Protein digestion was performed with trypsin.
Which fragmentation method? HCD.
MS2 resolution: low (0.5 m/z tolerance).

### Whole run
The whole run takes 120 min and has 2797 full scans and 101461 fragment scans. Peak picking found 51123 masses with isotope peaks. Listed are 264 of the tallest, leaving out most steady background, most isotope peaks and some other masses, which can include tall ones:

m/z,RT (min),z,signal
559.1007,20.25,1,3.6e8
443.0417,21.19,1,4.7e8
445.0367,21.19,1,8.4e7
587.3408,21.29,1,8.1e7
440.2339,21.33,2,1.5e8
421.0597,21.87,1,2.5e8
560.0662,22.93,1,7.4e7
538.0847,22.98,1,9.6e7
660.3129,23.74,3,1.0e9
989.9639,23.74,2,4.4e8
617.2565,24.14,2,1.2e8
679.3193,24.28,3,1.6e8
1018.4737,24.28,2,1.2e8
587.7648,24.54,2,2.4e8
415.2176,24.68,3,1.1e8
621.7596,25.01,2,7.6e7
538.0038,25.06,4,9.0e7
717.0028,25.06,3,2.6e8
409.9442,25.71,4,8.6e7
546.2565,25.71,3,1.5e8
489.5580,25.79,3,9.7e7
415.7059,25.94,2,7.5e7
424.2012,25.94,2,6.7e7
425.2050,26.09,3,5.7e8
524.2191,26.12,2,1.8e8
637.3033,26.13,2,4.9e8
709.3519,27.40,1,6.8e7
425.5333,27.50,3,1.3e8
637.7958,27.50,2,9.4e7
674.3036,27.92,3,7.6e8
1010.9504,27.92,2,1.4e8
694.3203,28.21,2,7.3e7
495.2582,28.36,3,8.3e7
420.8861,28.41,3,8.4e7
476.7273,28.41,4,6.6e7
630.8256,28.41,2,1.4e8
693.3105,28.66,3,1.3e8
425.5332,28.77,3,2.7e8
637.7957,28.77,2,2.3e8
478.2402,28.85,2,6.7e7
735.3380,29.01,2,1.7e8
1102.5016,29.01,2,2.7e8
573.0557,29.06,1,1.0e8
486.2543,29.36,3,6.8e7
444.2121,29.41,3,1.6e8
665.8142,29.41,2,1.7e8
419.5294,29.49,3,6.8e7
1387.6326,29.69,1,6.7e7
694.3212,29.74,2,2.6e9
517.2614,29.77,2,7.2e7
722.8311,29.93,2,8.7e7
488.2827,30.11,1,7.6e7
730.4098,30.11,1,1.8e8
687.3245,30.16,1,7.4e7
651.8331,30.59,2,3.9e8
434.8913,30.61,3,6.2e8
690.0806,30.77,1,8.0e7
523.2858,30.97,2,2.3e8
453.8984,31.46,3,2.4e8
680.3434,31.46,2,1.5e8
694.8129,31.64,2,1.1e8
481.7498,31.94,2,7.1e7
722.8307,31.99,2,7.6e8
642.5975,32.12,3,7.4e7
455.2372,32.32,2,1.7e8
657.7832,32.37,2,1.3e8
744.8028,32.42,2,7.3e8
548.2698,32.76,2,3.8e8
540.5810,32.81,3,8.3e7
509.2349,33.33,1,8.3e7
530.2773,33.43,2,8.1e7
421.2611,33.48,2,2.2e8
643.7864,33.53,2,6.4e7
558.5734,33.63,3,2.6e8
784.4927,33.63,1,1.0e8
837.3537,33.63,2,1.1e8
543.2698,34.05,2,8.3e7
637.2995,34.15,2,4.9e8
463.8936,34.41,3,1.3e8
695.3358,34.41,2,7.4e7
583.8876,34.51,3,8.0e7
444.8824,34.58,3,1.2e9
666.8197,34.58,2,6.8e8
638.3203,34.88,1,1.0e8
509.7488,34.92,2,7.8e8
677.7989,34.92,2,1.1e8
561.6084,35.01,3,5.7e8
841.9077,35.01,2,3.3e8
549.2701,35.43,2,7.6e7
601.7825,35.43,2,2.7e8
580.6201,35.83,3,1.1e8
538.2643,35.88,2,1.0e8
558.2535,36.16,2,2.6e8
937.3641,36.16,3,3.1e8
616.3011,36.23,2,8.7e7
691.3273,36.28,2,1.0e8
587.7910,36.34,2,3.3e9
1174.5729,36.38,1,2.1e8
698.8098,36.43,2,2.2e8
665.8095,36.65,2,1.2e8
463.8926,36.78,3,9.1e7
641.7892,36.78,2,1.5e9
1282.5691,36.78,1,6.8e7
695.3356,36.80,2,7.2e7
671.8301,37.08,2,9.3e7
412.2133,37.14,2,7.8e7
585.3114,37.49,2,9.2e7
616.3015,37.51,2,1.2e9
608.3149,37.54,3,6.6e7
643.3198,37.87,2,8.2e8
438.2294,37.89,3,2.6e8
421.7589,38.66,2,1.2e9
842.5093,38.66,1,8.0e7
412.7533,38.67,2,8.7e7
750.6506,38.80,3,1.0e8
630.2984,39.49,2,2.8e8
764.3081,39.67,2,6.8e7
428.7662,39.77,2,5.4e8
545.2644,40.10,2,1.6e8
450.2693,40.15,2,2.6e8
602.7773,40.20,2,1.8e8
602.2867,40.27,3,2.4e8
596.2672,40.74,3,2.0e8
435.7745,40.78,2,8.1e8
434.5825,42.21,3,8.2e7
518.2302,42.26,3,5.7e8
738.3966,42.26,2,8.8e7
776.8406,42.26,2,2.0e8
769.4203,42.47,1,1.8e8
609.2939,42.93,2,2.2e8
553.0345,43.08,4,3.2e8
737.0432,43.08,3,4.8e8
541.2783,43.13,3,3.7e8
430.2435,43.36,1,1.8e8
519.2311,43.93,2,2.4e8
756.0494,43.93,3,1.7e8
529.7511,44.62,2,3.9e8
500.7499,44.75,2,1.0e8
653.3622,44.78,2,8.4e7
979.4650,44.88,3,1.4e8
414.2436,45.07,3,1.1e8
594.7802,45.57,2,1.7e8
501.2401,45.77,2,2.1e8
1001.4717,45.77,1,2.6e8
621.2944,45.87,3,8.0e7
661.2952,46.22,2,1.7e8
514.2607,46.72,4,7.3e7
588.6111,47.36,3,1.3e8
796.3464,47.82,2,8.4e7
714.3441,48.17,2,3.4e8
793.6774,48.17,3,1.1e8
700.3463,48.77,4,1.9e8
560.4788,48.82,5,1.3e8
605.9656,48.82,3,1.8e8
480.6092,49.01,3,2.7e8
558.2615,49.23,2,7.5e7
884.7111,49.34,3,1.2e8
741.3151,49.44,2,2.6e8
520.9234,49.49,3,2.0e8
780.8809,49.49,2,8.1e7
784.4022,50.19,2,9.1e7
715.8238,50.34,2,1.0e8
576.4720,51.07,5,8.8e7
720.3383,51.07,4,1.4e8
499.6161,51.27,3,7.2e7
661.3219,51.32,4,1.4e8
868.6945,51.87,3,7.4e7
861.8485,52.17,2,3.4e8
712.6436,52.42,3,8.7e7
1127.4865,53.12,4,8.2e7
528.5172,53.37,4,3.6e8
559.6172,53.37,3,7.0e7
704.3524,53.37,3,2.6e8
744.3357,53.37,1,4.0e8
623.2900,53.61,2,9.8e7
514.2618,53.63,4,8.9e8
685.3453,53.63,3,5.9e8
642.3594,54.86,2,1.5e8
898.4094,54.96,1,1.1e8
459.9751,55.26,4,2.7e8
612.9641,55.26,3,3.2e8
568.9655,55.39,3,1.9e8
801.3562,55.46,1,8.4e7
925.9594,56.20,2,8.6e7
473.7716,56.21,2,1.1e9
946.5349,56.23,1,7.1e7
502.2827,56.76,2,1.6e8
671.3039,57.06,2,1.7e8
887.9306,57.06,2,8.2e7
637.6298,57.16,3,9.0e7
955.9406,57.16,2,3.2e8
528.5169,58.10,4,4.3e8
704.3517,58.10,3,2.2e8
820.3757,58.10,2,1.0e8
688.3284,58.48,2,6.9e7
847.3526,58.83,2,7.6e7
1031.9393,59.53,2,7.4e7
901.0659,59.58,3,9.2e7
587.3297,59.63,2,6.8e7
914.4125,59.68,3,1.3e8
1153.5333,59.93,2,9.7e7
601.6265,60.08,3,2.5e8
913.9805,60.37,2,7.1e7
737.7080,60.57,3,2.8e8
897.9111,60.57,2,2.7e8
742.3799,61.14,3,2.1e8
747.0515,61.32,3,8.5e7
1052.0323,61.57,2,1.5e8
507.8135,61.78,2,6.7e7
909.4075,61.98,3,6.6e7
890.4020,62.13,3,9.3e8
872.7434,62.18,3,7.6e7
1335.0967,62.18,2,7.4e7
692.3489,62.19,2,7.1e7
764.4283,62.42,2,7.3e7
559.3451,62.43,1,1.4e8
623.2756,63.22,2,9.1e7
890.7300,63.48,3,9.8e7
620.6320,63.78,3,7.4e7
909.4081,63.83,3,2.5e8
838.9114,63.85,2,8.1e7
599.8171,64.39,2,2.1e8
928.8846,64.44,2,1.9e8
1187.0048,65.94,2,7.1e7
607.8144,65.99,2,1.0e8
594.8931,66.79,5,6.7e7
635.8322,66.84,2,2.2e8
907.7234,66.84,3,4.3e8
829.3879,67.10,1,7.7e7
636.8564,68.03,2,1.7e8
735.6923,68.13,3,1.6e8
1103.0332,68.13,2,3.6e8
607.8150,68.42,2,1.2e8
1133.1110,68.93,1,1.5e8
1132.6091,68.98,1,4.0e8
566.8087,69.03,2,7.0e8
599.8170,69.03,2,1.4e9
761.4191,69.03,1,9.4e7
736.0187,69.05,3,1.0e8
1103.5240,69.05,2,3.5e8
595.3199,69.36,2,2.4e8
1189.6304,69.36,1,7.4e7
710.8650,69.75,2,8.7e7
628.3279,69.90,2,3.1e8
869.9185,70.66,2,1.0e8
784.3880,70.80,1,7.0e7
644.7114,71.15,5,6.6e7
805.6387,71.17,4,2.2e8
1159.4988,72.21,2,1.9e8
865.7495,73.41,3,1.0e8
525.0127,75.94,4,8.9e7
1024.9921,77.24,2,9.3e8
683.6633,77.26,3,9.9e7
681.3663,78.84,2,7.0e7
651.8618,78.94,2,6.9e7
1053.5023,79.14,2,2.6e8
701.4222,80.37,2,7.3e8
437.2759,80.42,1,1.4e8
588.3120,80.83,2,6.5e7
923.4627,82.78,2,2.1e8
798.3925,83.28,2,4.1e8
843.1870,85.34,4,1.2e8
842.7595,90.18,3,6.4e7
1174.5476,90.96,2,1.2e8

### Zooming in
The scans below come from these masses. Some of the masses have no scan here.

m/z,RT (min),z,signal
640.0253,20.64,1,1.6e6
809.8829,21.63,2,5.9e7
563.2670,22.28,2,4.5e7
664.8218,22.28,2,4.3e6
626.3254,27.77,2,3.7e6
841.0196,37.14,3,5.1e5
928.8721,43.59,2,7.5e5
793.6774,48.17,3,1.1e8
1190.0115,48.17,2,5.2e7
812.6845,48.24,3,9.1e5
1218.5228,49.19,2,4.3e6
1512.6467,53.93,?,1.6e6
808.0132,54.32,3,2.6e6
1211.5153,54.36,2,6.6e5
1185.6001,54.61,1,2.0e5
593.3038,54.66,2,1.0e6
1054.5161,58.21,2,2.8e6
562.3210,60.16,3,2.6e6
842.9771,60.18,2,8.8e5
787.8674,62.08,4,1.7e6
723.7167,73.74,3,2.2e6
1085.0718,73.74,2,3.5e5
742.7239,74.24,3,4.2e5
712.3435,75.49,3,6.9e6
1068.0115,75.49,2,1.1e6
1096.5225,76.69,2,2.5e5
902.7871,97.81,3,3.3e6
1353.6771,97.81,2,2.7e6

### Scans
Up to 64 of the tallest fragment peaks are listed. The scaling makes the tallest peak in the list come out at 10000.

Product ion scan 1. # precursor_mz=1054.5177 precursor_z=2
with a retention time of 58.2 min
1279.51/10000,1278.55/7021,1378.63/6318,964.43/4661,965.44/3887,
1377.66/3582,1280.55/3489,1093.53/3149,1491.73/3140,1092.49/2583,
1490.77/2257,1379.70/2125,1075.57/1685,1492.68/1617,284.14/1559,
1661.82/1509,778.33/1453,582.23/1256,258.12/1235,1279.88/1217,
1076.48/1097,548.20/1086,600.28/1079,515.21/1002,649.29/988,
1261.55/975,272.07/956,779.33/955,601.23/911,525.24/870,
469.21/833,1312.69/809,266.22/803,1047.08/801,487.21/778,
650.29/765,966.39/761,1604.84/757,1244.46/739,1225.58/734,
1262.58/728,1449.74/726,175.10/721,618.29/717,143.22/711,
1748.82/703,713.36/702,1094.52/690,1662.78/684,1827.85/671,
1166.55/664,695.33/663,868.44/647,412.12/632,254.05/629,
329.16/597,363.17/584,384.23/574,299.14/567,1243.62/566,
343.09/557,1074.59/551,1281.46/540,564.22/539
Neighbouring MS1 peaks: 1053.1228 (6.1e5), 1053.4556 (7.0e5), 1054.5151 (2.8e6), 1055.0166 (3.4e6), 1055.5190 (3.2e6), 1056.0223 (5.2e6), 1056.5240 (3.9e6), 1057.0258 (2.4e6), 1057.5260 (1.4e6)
Marked peaks: y11 at 1278.55, y9 at 964.43, y12 at 1377.66, y10 at 1092.49, y13 at 1490.77, y7 at 778.33, y2-18 at 258.12, y5 at 548.20, b7-18 at 600.28, y6 at 649.29, y11-17 at 1261.55, b3-18 at 272.07, b13-18 at 1312.69, b6-18 at 487.21, y11-17 M+1 at 1262.58, y1 at 175.10, b7 at 618.29, b8-18 at 713.36, y3 at 363.17, b4-18 at 343.09, y10-18 at 1074.59
Shortlist:
1. TSTASGLLVWQGEETGQSTR: very strong, 99%

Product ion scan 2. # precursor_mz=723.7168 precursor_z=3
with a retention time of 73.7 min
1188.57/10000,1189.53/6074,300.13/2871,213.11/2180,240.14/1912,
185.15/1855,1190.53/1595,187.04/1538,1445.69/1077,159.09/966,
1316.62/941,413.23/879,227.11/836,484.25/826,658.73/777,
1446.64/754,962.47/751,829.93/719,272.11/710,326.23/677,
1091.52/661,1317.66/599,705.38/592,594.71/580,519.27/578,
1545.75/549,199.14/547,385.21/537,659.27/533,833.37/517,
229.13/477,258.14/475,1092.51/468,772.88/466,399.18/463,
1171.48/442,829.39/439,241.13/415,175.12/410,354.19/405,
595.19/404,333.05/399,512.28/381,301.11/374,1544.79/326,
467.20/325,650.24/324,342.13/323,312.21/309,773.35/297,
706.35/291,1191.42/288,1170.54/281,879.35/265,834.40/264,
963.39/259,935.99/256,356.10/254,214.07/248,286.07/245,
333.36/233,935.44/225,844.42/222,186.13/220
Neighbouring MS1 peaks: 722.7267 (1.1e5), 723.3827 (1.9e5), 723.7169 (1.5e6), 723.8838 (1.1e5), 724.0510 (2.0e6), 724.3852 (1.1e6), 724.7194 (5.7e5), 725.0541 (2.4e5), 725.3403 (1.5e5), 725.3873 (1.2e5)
Marked peaks: y9 at 1188.57, y9 M+1 at 1189.53, b3 at 300.13, b2 at 187.04, y11 at 1445.69, W immonium at 159.09, y10 at 1316.62, b4 at 413.23, a5 at 484.25, y10(2+) at 658.73, y11 M+1 at 1446.64, a3 at 272.11, y8 at 1091.52, y10 M+1 at 1317.66, y5 at 705.38, y9(2+) at 594.71, y4 at 519.27, a4 at 385.21, y6 at 833.37, y2-17 at 229.13, y8 M+1 at 1092.51, y12(2+) at 772.88, y9-17 at 1171.48, y13(2+) at 829.39, y1 at 175.12, y3 at 333.05, b5 at 512.28, y12 at 1544.79, y5 M+1 at 706.35, y9-18 at 1170.54, y6 M+1 at 834.40, y15(2+) at 935.44
Shortlist:
1. GEILVIVEKPEEQWWSAR: very strong, 99%

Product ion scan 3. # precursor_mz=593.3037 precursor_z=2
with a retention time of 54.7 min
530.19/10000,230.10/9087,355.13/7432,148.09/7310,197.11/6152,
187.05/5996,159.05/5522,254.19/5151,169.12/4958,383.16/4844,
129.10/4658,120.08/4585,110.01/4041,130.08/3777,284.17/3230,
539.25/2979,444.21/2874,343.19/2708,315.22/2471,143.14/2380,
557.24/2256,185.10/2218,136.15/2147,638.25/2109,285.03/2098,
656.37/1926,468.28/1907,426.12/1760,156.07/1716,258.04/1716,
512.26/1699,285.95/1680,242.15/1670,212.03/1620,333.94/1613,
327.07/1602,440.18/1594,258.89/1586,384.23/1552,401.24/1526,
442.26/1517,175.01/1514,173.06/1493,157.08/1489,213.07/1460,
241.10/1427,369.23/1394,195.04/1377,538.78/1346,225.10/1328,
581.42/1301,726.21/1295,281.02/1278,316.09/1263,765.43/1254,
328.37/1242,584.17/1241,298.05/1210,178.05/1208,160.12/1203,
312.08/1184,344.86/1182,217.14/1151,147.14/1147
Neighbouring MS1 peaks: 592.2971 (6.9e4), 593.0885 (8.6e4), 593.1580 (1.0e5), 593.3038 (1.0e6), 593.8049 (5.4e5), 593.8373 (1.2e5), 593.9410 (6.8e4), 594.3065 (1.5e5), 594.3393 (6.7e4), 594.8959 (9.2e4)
Marked peaks: y5 at 530.19, b3 at 230.10, y1 at 148.09, b2 at 159.05, b6-18 at 539.25, b4 at 343.19, a4 at 315.22, b6 at 557.24, b7 at 656.37, y5-18 at 512.26, b3-18 at 212.03, b5 at 442.26
Shortlist:
1. TGAIVDVPVGEE: very strong, 99%

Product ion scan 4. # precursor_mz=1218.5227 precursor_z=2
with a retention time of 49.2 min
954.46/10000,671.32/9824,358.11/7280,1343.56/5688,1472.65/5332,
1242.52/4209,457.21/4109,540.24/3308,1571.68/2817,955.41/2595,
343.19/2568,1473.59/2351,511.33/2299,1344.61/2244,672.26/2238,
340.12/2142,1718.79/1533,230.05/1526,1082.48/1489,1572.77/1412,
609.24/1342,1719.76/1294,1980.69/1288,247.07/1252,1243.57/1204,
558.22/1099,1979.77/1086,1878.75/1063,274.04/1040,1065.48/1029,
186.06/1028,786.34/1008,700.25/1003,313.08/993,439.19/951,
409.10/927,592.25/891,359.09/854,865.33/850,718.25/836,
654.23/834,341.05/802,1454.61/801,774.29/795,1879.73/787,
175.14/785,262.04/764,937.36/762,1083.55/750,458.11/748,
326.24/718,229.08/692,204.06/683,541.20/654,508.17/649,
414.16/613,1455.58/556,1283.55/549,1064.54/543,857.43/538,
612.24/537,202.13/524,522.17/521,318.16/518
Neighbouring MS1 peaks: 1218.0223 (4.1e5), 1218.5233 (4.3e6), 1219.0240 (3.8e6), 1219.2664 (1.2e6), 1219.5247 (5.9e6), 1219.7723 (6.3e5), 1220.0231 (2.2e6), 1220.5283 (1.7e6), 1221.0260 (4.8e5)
Marked peaks: y9 at 954.46, y6 at 671.32, b3 at 358.11, y12 at 1343.56, y13 at 1472.65, y11 at 1242.52, b4 at 457.21, b5-18 at 540.24, y14 at 1571.68, y9 M+1 at 955.41, y3 at 343.19, y13 M+1 at 1473.59, y5 at 511.33, y12 M+1 at 1344.61, y6 M+1 at 672.26, b3-18 at 340.12, y15 at 1718.79, b2 at 230.05, y10 at 1082.48, y14 M+1 at 1572.77, y15 M+1 at 1719.76, y17 M+1 at 1980.69, y11 M+1 at 1243.57, b5 at 558.22, y17 at 1979.77, y16 at 1878.75, a9 or y10-17 at 1065.48, y7 at 786.34, b6-18 at 700.25, b4-18 at 439.19, b3 M+1 at 359.09, b7 at 865.33, b6 at 718.25, y6-17 at 654.23, y13-18 or a12 at 1454.61, y16 M+1 at 1879.73, y1 at 175.14, y9-17 at 937.36, y10 M+1 at 1083.55, b4 M+1 at 458.11, y3-17 at 326.24, y2-17 at 229.08, y4 at 414.16, y10-18 at 1064.54, y8 at 857.43, a2 at 202.13
Shortlist:
1. (cam)-DGQVTC(cam)FVETC(cam)QPADC(cam)PAPAR: weak, 50%
2. D(cam)GQVTC(cam)FVETC(cam)QPADC(cam)PAPAR: very weak, 20%
3. something unlisted: very weak, 30%

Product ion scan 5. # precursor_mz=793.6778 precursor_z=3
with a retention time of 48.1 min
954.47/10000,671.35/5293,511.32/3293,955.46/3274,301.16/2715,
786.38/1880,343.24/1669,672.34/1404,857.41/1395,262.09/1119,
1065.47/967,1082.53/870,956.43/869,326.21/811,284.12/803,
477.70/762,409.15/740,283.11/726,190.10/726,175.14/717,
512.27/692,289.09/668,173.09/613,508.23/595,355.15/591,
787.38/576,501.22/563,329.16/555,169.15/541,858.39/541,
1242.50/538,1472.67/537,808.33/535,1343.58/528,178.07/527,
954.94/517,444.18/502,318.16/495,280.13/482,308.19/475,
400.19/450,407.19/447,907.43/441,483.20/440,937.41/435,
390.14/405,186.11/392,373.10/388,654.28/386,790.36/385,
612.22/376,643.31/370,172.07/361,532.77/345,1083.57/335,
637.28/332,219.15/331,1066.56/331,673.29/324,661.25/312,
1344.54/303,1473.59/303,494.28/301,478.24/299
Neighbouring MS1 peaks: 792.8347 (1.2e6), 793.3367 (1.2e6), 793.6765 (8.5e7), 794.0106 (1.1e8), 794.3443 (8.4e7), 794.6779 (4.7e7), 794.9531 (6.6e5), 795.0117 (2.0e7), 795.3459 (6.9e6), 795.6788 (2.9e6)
Marked peaks: y9 at 954.47, y6 at 671.35, y5 at 511.32, b3 at 301.16, y7 at 786.38, y3 at 343.24, y8 at 857.41, y10-17 at 1065.47, y10 at 1082.53, y3-17 at 326.21, b3-17 at 284.12, y9(2+) at 477.70, b3-18 at 283.11, y1 at 175.14, y5 M+1 at 512.27, b2 at 173.09, y7 M+1 at 787.38, b5 at 501.22, y8 M+1 at 858.39, y11 at 1242.50, y13 at 1472.67, b7 at 808.33, y12 at 1343.58, b4 at 400.19, b8 at 907.43, b5-18 at 483.20, y9-17 at 937.41, y6-17 at 654.28, b7-18 at 790.36, b6-18 at 643.31, y10-18(2+) at 532.77, y10 M+1 at 1083.57, y10-17 M+1 at 1066.56, b6 at 661.25, y12 M+1 at 1344.54, y13 M+1 at 1473.59, y5-17 at 494.28
Shortlist:
1. DGQVTC(cam)FVETC(cam)QPADC(cam)PAPAR: very strong, 99%

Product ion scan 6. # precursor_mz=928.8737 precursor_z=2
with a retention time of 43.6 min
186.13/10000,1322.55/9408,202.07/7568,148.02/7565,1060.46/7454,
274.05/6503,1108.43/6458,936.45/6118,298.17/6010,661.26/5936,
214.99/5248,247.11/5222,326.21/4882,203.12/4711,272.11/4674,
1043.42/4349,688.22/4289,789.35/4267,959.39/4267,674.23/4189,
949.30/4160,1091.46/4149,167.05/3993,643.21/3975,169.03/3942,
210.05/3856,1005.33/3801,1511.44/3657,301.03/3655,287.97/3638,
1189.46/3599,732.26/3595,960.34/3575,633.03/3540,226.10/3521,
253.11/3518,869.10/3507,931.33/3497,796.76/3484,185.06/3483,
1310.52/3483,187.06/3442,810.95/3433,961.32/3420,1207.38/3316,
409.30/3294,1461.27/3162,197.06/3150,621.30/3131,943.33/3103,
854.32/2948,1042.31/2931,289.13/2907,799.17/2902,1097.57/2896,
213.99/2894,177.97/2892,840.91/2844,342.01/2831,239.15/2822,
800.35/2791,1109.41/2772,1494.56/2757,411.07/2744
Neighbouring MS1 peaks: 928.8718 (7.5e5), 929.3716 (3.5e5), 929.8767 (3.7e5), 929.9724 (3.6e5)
Marked peaks: b11 at 1322.55, y1 at 148.02, b9 at 1060.46, b2 at 214.99, y2 at 247.11, b3 at 272.11, b8 at 959.39, b10-18 at 1189.46, b10 at 1207.38, b2-18 at 197.06, b9-18 at 1042.31
Shortlist:
1. VDGDFQC(cam)HTFDSSNVE: very strong, 98%

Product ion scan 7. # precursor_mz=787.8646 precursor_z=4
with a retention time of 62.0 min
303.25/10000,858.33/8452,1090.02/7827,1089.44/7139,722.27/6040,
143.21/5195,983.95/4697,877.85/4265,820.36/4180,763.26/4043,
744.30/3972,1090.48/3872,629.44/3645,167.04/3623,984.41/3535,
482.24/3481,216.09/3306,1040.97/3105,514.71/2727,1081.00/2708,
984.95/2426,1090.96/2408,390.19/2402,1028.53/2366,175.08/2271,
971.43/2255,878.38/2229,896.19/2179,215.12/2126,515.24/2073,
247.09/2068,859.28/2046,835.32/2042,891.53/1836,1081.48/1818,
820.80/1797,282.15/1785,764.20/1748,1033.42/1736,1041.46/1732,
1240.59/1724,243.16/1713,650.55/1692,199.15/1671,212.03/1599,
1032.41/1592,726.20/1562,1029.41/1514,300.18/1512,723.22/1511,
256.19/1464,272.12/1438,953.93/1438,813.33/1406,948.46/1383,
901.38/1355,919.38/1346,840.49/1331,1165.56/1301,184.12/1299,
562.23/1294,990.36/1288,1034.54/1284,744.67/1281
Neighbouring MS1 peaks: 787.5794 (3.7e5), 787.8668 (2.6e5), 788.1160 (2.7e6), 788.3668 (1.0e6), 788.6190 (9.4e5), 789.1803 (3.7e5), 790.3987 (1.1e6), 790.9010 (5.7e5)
Marked peaks: b7 at 858.33, y18(2+) at 1089.44, y6 at 722.27, y16(2+) at 983.95, y14(2+) at 877.85, y13(2+) at 820.36, b6 at 744.30, a1 at 167.04, b4 at 482.24, y17(2+) at 1040.97, y3 at 390.19, y1 at 175.08, b8 at 971.43, b7 M+1 at 859.28, y7 at 835.32, b2 at 282.15, y10 at 1240.59, y6 M+1 at 723.22, y8 at 948.46, b10-17 at 1165.56, y5 at 562.23
Shortlist:
1. H(cam)STVFDNLPNPDDRKDYELLC(cam)GDNTR: weak, 55%
2. (cam)-HSTVFDNLPNPDDRKDYELLC(cam)GDNTR: very weak, 15%
3. something unlisted: very weak, 30%

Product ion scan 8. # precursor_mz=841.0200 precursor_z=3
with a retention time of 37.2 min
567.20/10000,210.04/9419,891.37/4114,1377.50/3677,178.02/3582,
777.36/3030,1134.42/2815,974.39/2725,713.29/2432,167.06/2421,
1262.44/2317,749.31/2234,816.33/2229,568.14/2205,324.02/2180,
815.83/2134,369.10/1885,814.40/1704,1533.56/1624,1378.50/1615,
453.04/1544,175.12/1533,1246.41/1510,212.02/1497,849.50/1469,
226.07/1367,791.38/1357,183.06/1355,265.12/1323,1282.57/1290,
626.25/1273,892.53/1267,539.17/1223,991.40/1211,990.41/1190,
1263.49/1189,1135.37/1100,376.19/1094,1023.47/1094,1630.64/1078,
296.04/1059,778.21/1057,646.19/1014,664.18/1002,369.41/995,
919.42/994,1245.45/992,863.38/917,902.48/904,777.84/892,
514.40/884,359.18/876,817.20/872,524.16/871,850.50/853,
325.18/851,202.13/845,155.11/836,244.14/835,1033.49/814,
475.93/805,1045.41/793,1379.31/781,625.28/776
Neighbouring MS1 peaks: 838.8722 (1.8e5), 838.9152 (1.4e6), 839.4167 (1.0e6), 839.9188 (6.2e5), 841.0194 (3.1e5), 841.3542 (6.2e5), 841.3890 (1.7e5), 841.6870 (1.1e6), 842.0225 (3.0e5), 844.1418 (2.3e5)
Marked peaks: b4 at 567.20, b7 at 891.37, y11 at 1377.50, b6 at 777.36, y9 at 1134.42, y8 at 974.39, y6 at 713.29, a1 at 167.06, y10 at 1262.44, a6 at 749.31, b4 M+1 at 568.14, b2 at 324.02, y14(2+) at 815.83, y7 at 814.40, y13 at 1533.56, y11 M+1 at 1378.50, b3 at 453.04, y1 at 175.12, y5 at 626.25, b7 M+1 at 892.53, y4 or a4 at 539.17, y10 M+1 at 1263.49, y9 M+1 at 1135.37, y3 at 376.19, y14 at 1630.64, a2 at 296.04, b5-18 at 646.19, b5 at 664.18, y10-17 at 1245.45, a7 at 863.38, y3-17 at 359.18, b9 at 1045.41
Shortlist:
1. (cam)-HEENPINPGVDQC(cam)C(cam)TSSYSNR: weak, 40%
2. H(cam)EENPINPGVDQC(cam)C(cam)TSSYSNR: very weak, 25%
3. HE(cam)ENPINPGVDQC(cam)C(cam)TSSYSNR: very weak, 10%
4. something unlisted: very weak, 25%

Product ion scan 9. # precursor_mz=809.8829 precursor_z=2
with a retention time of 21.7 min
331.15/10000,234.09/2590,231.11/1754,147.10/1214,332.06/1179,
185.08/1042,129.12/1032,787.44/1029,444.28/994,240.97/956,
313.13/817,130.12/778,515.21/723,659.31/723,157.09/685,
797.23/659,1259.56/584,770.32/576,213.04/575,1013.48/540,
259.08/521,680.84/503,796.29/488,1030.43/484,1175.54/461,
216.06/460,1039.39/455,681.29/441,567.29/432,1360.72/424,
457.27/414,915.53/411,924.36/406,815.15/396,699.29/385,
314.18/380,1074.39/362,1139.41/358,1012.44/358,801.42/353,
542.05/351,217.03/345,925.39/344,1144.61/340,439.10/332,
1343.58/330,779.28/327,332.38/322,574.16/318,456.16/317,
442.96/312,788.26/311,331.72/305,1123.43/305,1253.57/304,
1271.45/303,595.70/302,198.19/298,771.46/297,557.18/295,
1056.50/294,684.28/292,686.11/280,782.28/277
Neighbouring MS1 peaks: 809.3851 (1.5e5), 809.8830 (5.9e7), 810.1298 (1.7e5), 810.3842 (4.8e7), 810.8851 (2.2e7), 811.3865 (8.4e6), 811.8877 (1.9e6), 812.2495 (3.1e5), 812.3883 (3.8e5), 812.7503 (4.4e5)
Marked peaks: y3 at 331.15, y2 at 234.09, a2 at 231.11, y1 at 147.10, y1-18 at 129.12, y7 at 787.44, y4 at 444.28, b2-18 at 240.97, y3-18 at 313.13, y6 at 659.31, y11 at 1259.56, y7-17 at 770.32, b2 at 259.08, y12(2+) at 680.84, b10 at 1175.54, y2-18 at 216.06, y12 at 1360.72, b4-18 at 457.27, y8 at 915.53, b9 at 1074.39, y9-17 at 1012.44, y10 at 1144.61, y12-17 at 1343.58, y7 M+1 at 788.26, b11-17 at 1271.45, y7-17 M+1 at 771.46, b9-18 at 1056.50, b6-18 at 686.11
Shortlist:
1. EETDDNKQNTLPSK: very strong, 99%

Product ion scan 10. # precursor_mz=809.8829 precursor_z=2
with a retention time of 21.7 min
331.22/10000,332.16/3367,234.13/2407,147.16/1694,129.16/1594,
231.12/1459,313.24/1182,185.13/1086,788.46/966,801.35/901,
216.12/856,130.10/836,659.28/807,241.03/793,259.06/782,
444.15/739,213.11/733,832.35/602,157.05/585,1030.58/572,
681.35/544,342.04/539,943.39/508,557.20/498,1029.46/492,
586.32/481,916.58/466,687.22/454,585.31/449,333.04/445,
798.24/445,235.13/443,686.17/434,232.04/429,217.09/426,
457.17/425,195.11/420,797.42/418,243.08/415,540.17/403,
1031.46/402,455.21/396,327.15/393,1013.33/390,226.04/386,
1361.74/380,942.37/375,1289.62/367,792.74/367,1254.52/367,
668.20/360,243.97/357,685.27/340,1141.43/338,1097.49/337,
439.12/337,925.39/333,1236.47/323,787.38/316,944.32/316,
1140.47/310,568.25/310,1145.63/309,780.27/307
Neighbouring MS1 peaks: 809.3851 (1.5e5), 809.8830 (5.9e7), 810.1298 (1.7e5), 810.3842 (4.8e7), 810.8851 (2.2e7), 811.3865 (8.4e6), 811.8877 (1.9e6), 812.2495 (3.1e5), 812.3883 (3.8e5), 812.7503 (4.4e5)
Same precursor as scan 9 and at about the same time. The peaks in common include scan 9's b2, y1, y2, y3, y4, y6 and y7.
Marked peaks: y3 at 331.22, y2 at 234.13, y1 at 147.16, y1-18 at 129.16, a2 at 231.12, y3-18 at 313.24, y2-18 at 216.12, y6 at 659.28, b2-18 at 241.03, b2 at 259.06, y4 at 444.15, b7 at 832.35, b3-18 at 342.04, b8-17 at 943.39, y9 at 1029.46, b6-17 at 687.22, b6-18 at 686.17, b4-18 at 457.17, b8-18 at 942.37, y7 at 787.38, b8-17 M+1 at 944.32
Shortlist:
1. EETDDNKQNTLPSK: very strong, 99%

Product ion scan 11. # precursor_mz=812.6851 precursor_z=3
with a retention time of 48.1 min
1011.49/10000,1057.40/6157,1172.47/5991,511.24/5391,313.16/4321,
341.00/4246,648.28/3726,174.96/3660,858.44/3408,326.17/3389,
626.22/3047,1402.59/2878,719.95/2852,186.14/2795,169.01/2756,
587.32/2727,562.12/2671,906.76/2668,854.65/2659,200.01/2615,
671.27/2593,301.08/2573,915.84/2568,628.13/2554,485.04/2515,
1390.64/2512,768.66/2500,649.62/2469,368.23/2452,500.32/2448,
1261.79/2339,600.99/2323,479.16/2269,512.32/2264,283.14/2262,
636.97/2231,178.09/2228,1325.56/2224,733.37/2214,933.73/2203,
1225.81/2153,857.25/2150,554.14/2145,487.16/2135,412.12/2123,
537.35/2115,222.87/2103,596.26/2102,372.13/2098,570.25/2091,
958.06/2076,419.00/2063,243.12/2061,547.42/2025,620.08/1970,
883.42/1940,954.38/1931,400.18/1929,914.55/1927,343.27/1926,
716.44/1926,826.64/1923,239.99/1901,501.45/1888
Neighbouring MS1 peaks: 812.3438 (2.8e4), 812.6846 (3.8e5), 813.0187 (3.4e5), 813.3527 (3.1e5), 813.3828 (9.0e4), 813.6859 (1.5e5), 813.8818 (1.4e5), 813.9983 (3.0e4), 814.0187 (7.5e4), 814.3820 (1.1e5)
Against scan 5, the neutral mass is about 57.02 Da heavier. Shared peaks include that scan's b3, b4, y1, y3, y5 and y6. Shifted by that mass: scan 5's y9 to 1011.49.
Marked peaks: y9 at 1011.49, y5 at 511.24, y1 at 174.96, y3-17 at 326.17, y6 at 671.27, b3 at 301.08, y5 M+1 at 512.32, b3-18 at 283.14, a4 at 372.13, y10(2+) at 570.25, b15(2+) at 883.42, b16-18(2+) at 954.38, b4 at 400.18, y3 at 343.27
Shortlist:
1. DGQVTC(cam)FVETC(cam)QPAD(cam)C(cam)PAPAR: moderate, 65%
2. something unlisted: very weak, 35%

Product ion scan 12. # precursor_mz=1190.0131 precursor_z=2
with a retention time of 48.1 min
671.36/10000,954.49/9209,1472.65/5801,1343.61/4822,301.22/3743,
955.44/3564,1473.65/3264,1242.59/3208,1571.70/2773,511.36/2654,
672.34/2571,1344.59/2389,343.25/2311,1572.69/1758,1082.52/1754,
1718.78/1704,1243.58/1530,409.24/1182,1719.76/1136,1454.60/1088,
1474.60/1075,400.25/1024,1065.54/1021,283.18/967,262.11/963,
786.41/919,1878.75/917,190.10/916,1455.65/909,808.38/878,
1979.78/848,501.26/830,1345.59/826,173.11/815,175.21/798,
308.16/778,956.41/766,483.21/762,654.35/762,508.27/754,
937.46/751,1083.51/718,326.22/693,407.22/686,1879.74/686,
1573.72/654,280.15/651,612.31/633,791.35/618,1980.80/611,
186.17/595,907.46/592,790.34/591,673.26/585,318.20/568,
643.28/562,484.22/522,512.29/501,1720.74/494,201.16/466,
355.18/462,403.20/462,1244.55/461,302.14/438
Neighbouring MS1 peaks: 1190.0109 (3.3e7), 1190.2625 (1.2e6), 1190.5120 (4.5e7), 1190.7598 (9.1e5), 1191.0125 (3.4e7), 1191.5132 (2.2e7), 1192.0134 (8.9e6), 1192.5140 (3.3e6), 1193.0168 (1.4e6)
The same neutral mass as scan 5, in a different charge state and at about the same time. The peaks in common include that scan's y5, y6, y7, y9, y10, y11, y12 and y13.
Marked peaks: y6 at 671.36, y9 at 954.49, y13 at 1472.65, y12 at 1343.61, b3 at 301.22, y9 M+1 at 955.44, y13 M+1 at 1473.65, y11 at 1242.59, y14 at 1571.70, y5 at 511.36, y12 M+1 at 1344.59, y3 at 343.25, y14 M+1 at 1572.69, y10 at 1082.52, y15 at 1718.78, y11 M+1 at 1243.58, y15 M+1 at 1719.76, y13-18 at 1454.60, b4 at 400.25, y10-17 at 1065.54, b3-18 at 283.18, y7 at 786.41, y16 at 1878.75, b7 at 808.38, y17 at 1979.78, b5 at 501.26, b2 at 173.11, y1 at 175.21, b5-18 at 483.21, y6-17 at 654.35, y9-17 at 937.46, y10 M+1 at 1083.51, y3-17 at 326.22, y16 M+1 at 1879.74, b7-17 at 791.35, y17 M+1 at 1980.80, b8 at 907.46, b7-18 at 790.34, b6-18 at 643.28, y5 M+1 at 512.29
Shortlist:
1. DGQVTC(cam)FVETC(cam)QPADC(cam)PAPAR: very strong, 99%

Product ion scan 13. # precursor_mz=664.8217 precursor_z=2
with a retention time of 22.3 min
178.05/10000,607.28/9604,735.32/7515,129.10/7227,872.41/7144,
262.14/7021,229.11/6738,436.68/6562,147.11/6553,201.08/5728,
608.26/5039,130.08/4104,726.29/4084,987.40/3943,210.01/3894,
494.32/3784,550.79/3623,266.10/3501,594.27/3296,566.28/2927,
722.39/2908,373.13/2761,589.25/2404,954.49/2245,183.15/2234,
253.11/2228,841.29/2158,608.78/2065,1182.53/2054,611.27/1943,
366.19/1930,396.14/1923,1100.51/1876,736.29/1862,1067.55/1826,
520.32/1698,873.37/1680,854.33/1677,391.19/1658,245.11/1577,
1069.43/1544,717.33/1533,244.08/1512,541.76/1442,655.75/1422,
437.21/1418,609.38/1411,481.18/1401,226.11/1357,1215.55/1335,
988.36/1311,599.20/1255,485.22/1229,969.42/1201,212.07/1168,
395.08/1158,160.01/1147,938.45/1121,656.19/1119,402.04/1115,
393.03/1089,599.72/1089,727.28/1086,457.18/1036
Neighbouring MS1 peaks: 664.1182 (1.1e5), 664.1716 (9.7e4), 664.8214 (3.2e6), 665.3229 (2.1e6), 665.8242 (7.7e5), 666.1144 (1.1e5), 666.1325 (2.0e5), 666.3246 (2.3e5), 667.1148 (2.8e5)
Marked peaks: y5 at 607.28, y6 at 735.32, y1-18 at 129.10, y7 at 872.41, y2 at 262.14, b2 at 229.11, y7(2+) at 436.68, y1 at 147.11, a2 at 201.08, y5 M+1 at 608.26, y8 at 987.40, y8(2+) at 494.32, y9(2+) at 550.79, b5 at 594.27, a5 at 566.28, b6 at 722.39, y3-18 at 373.13, y5-18 at 589.25, b10 at 1182.53, y9 at 1100.51, y6 M+1 at 736.29, b9 at 1067.55, y4 at 520.32, y7 M+1 at 873.37, y3 at 391.19, y2-17 at 245.11, y6-18 at 717.33, y2-18 at 244.08, p-18(2+) at 655.75, y10 at 1215.55, y8 M+1 at 988.36, y8-18 at 969.42, b8 at 938.45, b4 at 457.18
Shortlist:
1. LDLDHKSEEDK: very strong, 99%

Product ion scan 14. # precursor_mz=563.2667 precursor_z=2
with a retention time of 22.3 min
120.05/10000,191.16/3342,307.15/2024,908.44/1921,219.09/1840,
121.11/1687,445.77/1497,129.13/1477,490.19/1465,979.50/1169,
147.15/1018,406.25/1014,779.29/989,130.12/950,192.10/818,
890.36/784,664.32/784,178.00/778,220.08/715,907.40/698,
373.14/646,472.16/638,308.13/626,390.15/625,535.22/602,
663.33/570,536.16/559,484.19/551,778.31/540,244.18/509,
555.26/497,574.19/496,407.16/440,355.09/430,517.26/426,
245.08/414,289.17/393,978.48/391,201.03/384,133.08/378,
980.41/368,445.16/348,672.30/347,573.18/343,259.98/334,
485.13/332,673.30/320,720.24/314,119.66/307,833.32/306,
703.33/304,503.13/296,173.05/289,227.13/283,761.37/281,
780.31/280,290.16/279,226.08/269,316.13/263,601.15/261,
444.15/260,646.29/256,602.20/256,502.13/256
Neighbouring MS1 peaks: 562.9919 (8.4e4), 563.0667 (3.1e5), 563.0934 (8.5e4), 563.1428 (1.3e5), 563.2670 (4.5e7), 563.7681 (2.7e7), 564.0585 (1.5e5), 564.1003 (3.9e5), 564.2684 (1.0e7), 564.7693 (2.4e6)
Marked peaks: a2 at 191.16, y2 at 307.15, b2 at 219.09, y1-18 at 129.13, b8(2+) or y8(2+) at 490.19, b8 at 979.50, y1 at 147.15, y3 at 406.25, y7-17 at 890.36, y7 at 907.40, y4 at 535.22, y5 at 663.33, y6 at 778.31, b5-17 at 574.19, y4-18 at 517.26, y2-18 at 289.17, y8 at 978.48, b2-18 at 201.03, b8 M+1 at 980.41, b4-18 at 445.16, b5-18 at 573.18, b6 at 720.24, b6-17 at 703.33, y6-17 at 761.37, y5-17 at 646.29
Shortlist:
1. FAEDKEVC(cam)K: very strong, 99%

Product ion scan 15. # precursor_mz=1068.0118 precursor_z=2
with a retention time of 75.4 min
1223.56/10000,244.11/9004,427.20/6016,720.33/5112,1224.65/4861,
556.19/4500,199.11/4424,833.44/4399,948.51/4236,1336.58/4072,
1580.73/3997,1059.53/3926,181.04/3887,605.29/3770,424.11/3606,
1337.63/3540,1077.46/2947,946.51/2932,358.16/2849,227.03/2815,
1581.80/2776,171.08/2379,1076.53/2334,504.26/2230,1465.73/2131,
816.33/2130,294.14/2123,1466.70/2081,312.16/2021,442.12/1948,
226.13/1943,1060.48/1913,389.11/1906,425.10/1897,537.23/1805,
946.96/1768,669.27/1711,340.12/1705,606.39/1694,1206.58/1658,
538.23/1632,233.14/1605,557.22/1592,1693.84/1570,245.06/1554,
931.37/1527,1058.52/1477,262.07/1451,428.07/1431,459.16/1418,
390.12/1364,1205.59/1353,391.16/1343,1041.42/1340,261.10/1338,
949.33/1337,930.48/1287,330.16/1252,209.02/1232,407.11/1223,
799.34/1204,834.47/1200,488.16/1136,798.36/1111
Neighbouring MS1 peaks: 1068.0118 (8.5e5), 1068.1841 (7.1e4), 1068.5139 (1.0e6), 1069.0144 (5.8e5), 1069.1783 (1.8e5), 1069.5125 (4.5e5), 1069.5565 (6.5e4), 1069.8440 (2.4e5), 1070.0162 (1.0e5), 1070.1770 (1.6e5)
Marked peaks: y10 at 1223.56, b2 at 244.11, y6 at 720.33, y10 M+1 at 1224.65, y7 at 833.44, y8 at 948.51, y11 at 1336.58, y13 at 1580.73, y5 at 605.29, b4-18 at 424.11, y11 M+1 at 1337.63, y16(2+) at 946.51, b2-17 at 227.03, y13 M+1 at 1581.80, y9 at 1076.53, y4 at 504.26, y12 at 1465.73, y12 M+1 at 1466.70, b4 at 442.12, b2-18 at 226.13, b5-18 at 537.23, y5 M+1 at 606.39, y10-17 at 1206.58, y14 at 1693.84, y8-17 at 931.37, y9-18 at 1058.52, y2 at 262.07, y10-18 at 1205.59, b9-18 at 1041.42, y8 M+1 at 949.33, y8-18 at 930.48, b7 at 799.34, y7 M+1 at 834.47
Shortlist:
1. DQPTIDEIFQDLDTNKDK: very strong, 99%

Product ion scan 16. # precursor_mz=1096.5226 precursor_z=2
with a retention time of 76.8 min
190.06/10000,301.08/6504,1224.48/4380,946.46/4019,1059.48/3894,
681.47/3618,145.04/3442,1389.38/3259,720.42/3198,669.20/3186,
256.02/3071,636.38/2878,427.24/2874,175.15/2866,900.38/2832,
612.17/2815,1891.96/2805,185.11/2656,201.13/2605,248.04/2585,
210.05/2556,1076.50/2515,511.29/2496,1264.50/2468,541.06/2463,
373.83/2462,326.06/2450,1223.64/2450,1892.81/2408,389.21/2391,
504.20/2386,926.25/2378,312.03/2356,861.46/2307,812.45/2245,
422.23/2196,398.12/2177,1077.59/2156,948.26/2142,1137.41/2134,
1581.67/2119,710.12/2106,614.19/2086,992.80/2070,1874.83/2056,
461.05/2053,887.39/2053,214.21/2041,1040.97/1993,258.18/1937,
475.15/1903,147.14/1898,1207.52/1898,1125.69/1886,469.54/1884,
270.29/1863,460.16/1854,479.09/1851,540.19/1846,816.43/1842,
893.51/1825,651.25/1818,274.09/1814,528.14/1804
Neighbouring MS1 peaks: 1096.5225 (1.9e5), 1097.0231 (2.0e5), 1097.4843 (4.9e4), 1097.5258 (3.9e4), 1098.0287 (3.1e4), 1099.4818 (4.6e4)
Against scan 15, the neutral mass is about 57.02 Da heavier. Shared peaks include that scan's y4, y6, y9, y10 and y16(2+). Shifted by that mass: scan 15's b2 to 301.08.
Marked peaks: b2 at 301.08, y16(2+) at 946.46, y9-17 at 1059.48, a1 at 145.04, y6 at 720.42, y11(2+) at 669.20, b5 or y10(2+) at 612.17, y16 at 1891.96, y9 at 1076.50, y10 at 1223.64, y16 M+1 at 1892.81, y4 at 504.20, b3 at 398.12, y9 M+1 at 1077.59, y16-17 at 1874.83, y1 at 147.14, y7-17 at 816.43
Shortlist:
1. (cam)-DQPTIDEIFQDLDTNKDK: moderate, 65%
2. D(cam)QPTIDEIFQDLDTNKDK: very weak, 10%
3. something unlisted: very weak, 25%

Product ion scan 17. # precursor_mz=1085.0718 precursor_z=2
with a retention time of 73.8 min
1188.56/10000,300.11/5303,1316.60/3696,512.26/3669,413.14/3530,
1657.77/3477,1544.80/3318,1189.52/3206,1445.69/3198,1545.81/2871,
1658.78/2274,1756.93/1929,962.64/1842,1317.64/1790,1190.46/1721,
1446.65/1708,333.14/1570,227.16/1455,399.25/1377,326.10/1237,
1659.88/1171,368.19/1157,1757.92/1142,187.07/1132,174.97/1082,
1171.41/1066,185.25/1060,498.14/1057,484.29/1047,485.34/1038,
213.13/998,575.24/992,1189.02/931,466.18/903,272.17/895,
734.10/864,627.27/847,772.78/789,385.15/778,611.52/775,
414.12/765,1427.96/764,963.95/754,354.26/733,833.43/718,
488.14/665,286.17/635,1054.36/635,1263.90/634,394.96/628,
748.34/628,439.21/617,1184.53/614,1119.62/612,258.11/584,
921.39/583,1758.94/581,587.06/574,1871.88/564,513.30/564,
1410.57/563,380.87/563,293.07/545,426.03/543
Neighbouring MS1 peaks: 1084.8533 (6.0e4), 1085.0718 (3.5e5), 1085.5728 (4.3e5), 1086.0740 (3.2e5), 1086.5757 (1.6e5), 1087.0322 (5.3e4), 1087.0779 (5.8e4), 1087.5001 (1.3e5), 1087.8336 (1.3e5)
Same neutral mass as scan 2, at another charge and at about the same time. Recurring here: scan 2's y1, y3, y6, y9, y10, y11, y12 and y12(2+).
Marked peaks: y9 at 1188.56, b3 at 300.11, y10 at 1316.60, b5 at 512.26, b4 at 413.14, y13 at 1657.77, y12 at 1544.80, y11 at 1445.69, y12 M+1 at 1545.81, y13 M+1 at 1658.78, y14 at 1756.93, b16(2+) at 962.64, y10 M+1 at 1317.64, y11 M+1 at 1446.65, y3 at 333.14, y14 M+1 at 1757.92, b2 at 187.07, y1 at 174.97, y9-17 at 1171.41, a5 at 484.29, a3 at 272.17, y12(2+) at 772.78, a4 at 385.15, b4 M+1 at 414.12, y6 at 833.43, b5 M+1 at 513.30
Shortlist:
1. GEILVIVEKPEEQWWSAR: very strong, 99%

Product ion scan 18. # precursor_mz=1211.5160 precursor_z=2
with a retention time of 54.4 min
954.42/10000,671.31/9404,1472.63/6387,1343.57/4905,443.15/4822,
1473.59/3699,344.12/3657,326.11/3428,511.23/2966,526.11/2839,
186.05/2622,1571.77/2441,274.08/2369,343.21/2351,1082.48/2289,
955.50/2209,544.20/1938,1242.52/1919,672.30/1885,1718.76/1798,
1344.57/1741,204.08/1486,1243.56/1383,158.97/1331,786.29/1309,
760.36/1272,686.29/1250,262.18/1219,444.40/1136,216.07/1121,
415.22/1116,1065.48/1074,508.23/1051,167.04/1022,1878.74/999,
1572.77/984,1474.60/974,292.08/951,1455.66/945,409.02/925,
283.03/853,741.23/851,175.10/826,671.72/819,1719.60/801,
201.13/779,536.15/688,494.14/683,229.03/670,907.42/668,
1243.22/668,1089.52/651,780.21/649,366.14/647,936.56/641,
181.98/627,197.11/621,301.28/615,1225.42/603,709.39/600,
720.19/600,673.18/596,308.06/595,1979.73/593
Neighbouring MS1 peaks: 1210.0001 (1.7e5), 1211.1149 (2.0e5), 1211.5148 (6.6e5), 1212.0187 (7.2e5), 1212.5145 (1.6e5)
Against scan 12, the neutral mass is about 43.01 Da heavier. The peaks in common include scan 12's y10, y11, y12, y13, y14, y15, y16 and y17. Shifted by that mass: scan 12's b2 to 216.07, b3 to 344.12, b4 to 443.15, b5 to 544.20.
Marked peaks: y9 at 954.42, y6 at 671.31, y13 at 1472.63, y12 at 1343.57, b4 at 443.15, y13 M+1 at 1473.59, b3 at 344.12, b3-18 at 326.11, y5 at 511.23, b5-18 at 526.11, y14 at 1571.77, y3 at 343.21, y10 at 1082.48, y9 M+1 at 955.50, b5 at 544.20, y11 at 1242.52, y15 at 1718.76, y12 M+1 at 1344.57, b1 at 158.97, y7 at 786.29, b6-18 at 686.29, b2 at 216.07, a4 at 415.22, y10-17 at 1065.48, y16 at 1878.74, y14 M+1 at 1572.77, y13-17 at 1455.66, y1 at 175.10, y15 M+1 at 1719.60, y5-17 at 494.14, y2-17 at 229.03, y9-18 at 936.56, y11-17 at 1225.42, y17 at 1979.73
Shortlist:
1. (carb)-DGQVTC(cam)FVETC(cam)QPADC(cam)PAPAR: strong, 85%
2. something unlisted: very weak, 15%

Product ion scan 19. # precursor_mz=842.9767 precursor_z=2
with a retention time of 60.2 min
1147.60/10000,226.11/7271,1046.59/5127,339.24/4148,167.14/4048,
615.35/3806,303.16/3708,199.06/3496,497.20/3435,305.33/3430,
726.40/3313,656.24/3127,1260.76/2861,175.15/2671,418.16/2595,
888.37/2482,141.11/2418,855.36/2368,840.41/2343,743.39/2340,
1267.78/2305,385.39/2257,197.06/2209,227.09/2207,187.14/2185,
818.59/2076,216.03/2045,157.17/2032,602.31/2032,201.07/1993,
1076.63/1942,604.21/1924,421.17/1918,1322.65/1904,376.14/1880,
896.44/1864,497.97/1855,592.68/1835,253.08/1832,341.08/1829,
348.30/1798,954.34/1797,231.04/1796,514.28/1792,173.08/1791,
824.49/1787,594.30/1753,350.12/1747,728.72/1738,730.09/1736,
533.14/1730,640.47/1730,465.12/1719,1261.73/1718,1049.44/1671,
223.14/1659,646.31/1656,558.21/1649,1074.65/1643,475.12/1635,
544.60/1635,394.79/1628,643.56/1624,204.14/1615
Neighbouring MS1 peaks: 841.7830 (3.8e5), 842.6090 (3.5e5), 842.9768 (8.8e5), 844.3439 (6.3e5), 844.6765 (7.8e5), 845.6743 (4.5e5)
Marked peaks: y11 at 1147.60, y10 at 1046.59, y3 at 305.33, b7 at 726.40, y12 at 1260.76, y4 at 418.16, y8 at 888.37, y14(2+) at 743.39, b12 at 1267.78, y2-17 at 187.14, y5 at 533.14, y12 M+1 at 1261.73, y6 at 646.31, y2 at 204.14
Shortlist:
1. KAPQLTSAELIDLTGK: very strong, 99%

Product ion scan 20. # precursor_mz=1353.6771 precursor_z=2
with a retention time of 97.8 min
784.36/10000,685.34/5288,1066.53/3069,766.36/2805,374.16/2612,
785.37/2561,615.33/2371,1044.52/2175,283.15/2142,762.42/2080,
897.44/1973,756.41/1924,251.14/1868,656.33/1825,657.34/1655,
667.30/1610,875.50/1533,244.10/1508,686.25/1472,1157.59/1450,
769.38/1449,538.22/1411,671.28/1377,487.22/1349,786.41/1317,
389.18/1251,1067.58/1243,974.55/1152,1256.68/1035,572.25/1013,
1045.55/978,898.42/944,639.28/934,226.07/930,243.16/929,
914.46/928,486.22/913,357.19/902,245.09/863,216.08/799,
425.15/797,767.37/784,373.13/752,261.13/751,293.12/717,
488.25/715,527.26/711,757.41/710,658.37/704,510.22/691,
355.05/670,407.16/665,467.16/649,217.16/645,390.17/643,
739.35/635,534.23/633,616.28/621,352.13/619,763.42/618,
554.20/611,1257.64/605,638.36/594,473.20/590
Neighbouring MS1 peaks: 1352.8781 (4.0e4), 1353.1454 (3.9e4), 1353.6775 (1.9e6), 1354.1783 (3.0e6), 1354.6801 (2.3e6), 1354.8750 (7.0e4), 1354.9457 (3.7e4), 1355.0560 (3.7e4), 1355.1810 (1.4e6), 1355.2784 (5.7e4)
Marked peaks: b7 at 784.36, b6 at 685.34, b10 at 1066.53, y6 or b7-18 at 766.36, b7 M+1 at 785.37, a7 at 756.41, b2 at 251.14, y5 or b6-18 at 667.30, b6 M+1 at 686.25, b5 at 538.22, b10 M+1 at 1067.58, b16(2+) at 914.46, y3 at 425.15, y2-18 at 293.12, a5 at 510.22, y3-18 at 407.16, b4 at 467.16, b3 at 352.13, y4 at 554.20
Shortlist:
1. LHTDAFVPGQPFELQFLVLENEY: very strong, 99%

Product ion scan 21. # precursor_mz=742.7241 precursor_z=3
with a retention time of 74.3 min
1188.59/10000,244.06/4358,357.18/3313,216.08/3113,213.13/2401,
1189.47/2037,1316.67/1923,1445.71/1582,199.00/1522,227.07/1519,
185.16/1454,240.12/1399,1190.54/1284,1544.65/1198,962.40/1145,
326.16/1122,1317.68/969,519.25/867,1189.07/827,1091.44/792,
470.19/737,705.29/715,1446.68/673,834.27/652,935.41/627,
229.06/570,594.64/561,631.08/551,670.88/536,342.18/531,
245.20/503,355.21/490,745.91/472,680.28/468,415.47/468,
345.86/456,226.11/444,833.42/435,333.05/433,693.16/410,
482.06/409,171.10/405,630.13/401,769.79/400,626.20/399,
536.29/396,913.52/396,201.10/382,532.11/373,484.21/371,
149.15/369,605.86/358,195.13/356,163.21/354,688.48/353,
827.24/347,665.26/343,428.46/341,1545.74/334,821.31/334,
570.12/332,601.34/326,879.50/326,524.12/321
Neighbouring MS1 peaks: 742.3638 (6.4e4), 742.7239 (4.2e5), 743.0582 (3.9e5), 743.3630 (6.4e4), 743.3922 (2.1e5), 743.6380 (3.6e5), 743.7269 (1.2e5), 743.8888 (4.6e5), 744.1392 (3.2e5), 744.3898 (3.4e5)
Compared with scan 17, the neutral mass is about 57.02 Da heavier. Shared peaks include that scan's y3, y6, y9, y10, y11 and y12. Moved by the same mass: scan 17's b2 to 244.06, b3 to 357.18, b4 to 470.19.
Marked peaks: y9 at 1188.59, b2 at 244.06, b3 at 357.18, a2 at 216.08, y10 at 1316.67, y11 at 1445.71, b2-17 at 227.07, y12 at 1544.65, y7 at 962.40, y10 M+1 at 1317.68, y4 at 519.25, y8 at 1091.44, b4 at 470.19, y5 at 705.29, y11 M+1 at 1446.68, y15(2+) at 935.41, y2-17 at 229.06, b2-18 at 226.11, y6 at 833.42, y3 at 333.05, y12 M+1 at 1545.74
Shortlist:
1. (cam)-GEILVIVEKPEEQWWSAR: moderate, 65%
2. GE(cam)ILVIVEKPEEQWWSAR: very weak, 10%
3. something unlisted: very weak, 25%

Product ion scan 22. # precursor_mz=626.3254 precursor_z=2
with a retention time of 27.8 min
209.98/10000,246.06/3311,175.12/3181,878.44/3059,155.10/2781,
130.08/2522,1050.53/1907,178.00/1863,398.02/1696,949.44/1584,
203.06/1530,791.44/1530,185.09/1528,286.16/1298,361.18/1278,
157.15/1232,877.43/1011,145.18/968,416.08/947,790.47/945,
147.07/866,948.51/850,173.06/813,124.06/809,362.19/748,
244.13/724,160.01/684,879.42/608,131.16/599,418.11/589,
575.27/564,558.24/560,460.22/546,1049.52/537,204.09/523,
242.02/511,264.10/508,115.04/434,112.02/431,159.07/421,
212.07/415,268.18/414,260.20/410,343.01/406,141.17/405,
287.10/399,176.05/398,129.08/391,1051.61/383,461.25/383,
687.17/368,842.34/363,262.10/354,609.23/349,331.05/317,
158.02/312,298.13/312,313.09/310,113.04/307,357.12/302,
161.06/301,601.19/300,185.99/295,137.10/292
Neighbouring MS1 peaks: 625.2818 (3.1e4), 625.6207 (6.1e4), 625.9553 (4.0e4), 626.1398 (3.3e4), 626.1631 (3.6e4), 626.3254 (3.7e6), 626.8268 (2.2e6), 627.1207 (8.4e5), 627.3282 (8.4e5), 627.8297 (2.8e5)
Marked peaks: a2 at 175.12, y1-17 at 130.08, b2 at 203.06, b2-18 at 185.09, b3-18 at 286.16, y3 at 361.18, y8 at 877.43, y7 at 790.47, y1 at 147.07, y9 at 948.51, y5 at 575.27, y5-17 at 558.24, y4 at 460.22, y10 at 1049.52, y2 at 260.20, y1-18 at 129.08, b4-18 at 357.12
Shortlist:
1. TTTASSQDVTLK: very strong, 99%

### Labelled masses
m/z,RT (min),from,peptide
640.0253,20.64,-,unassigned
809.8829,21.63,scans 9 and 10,EETDDNKQNTLPSK
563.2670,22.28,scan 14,FAEDKEVC(cam)K
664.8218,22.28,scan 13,LDLDHKSEEDK
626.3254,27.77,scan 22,TTTASSQDVTLK
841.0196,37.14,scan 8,(cam)-HEENPINPGVDQC(cam)C(cam)TSSYSNR (only a guess)
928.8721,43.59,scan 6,VDGDFQC(cam)HTFDSSNVE
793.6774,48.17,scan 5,DGQVTC(cam)FVETC(cam)QPADC(cam)PAPAR
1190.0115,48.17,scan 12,DGQVTC(cam)FVETC(cam)QPADC(cam)PAPAR
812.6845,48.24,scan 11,DGQVTC(cam)FVETC(cam)QPAD(cam)C(cam)PAPAR (uncertain)
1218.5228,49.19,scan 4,(cam)-DGQVTC(cam)FVETC(cam)QPADC(cam)PAPAR (uncertain)
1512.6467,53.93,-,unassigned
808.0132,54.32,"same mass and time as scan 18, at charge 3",(carb)-DGQVTC(cam)FVETC(cam)QPADC(cam)PAPAR
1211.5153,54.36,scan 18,(carb)-DGQVTC(cam)FVETC(cam)QPADC(cam)PAPAR
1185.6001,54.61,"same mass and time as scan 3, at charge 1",TGAIVDVPVGEE
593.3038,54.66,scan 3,TGAIVDVPVGEE
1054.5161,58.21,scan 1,TSTASGLLVWQGEETGQSTR
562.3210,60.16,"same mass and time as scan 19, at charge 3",KAPQLTSAELIDLTGK
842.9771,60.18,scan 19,KAPQLTSAELIDLTGK
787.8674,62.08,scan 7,H(cam)STVFDNLPNPDDRKDYELLC(cam)GDNTR (uncertain)
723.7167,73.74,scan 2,GEILVIVEKPEEQWWSAR
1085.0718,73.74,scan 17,GEILVIVEKPEEQWWSAR
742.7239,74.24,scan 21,(cam)-GEILVIVEKPEEQWWSAR (uncertain)
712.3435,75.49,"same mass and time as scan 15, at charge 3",DQPTIDEIFQDLDTNKDK
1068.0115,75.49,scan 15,DQPTIDEIFQDLDTNKDK
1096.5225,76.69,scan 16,(cam)-DQPTIDEIFQDLDTNKDK (uncertain)
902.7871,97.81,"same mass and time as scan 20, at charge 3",LHTDAFVPGQPFELQFLVLENEY
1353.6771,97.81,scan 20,LHTDAFVPGQPFELQFLVLENEY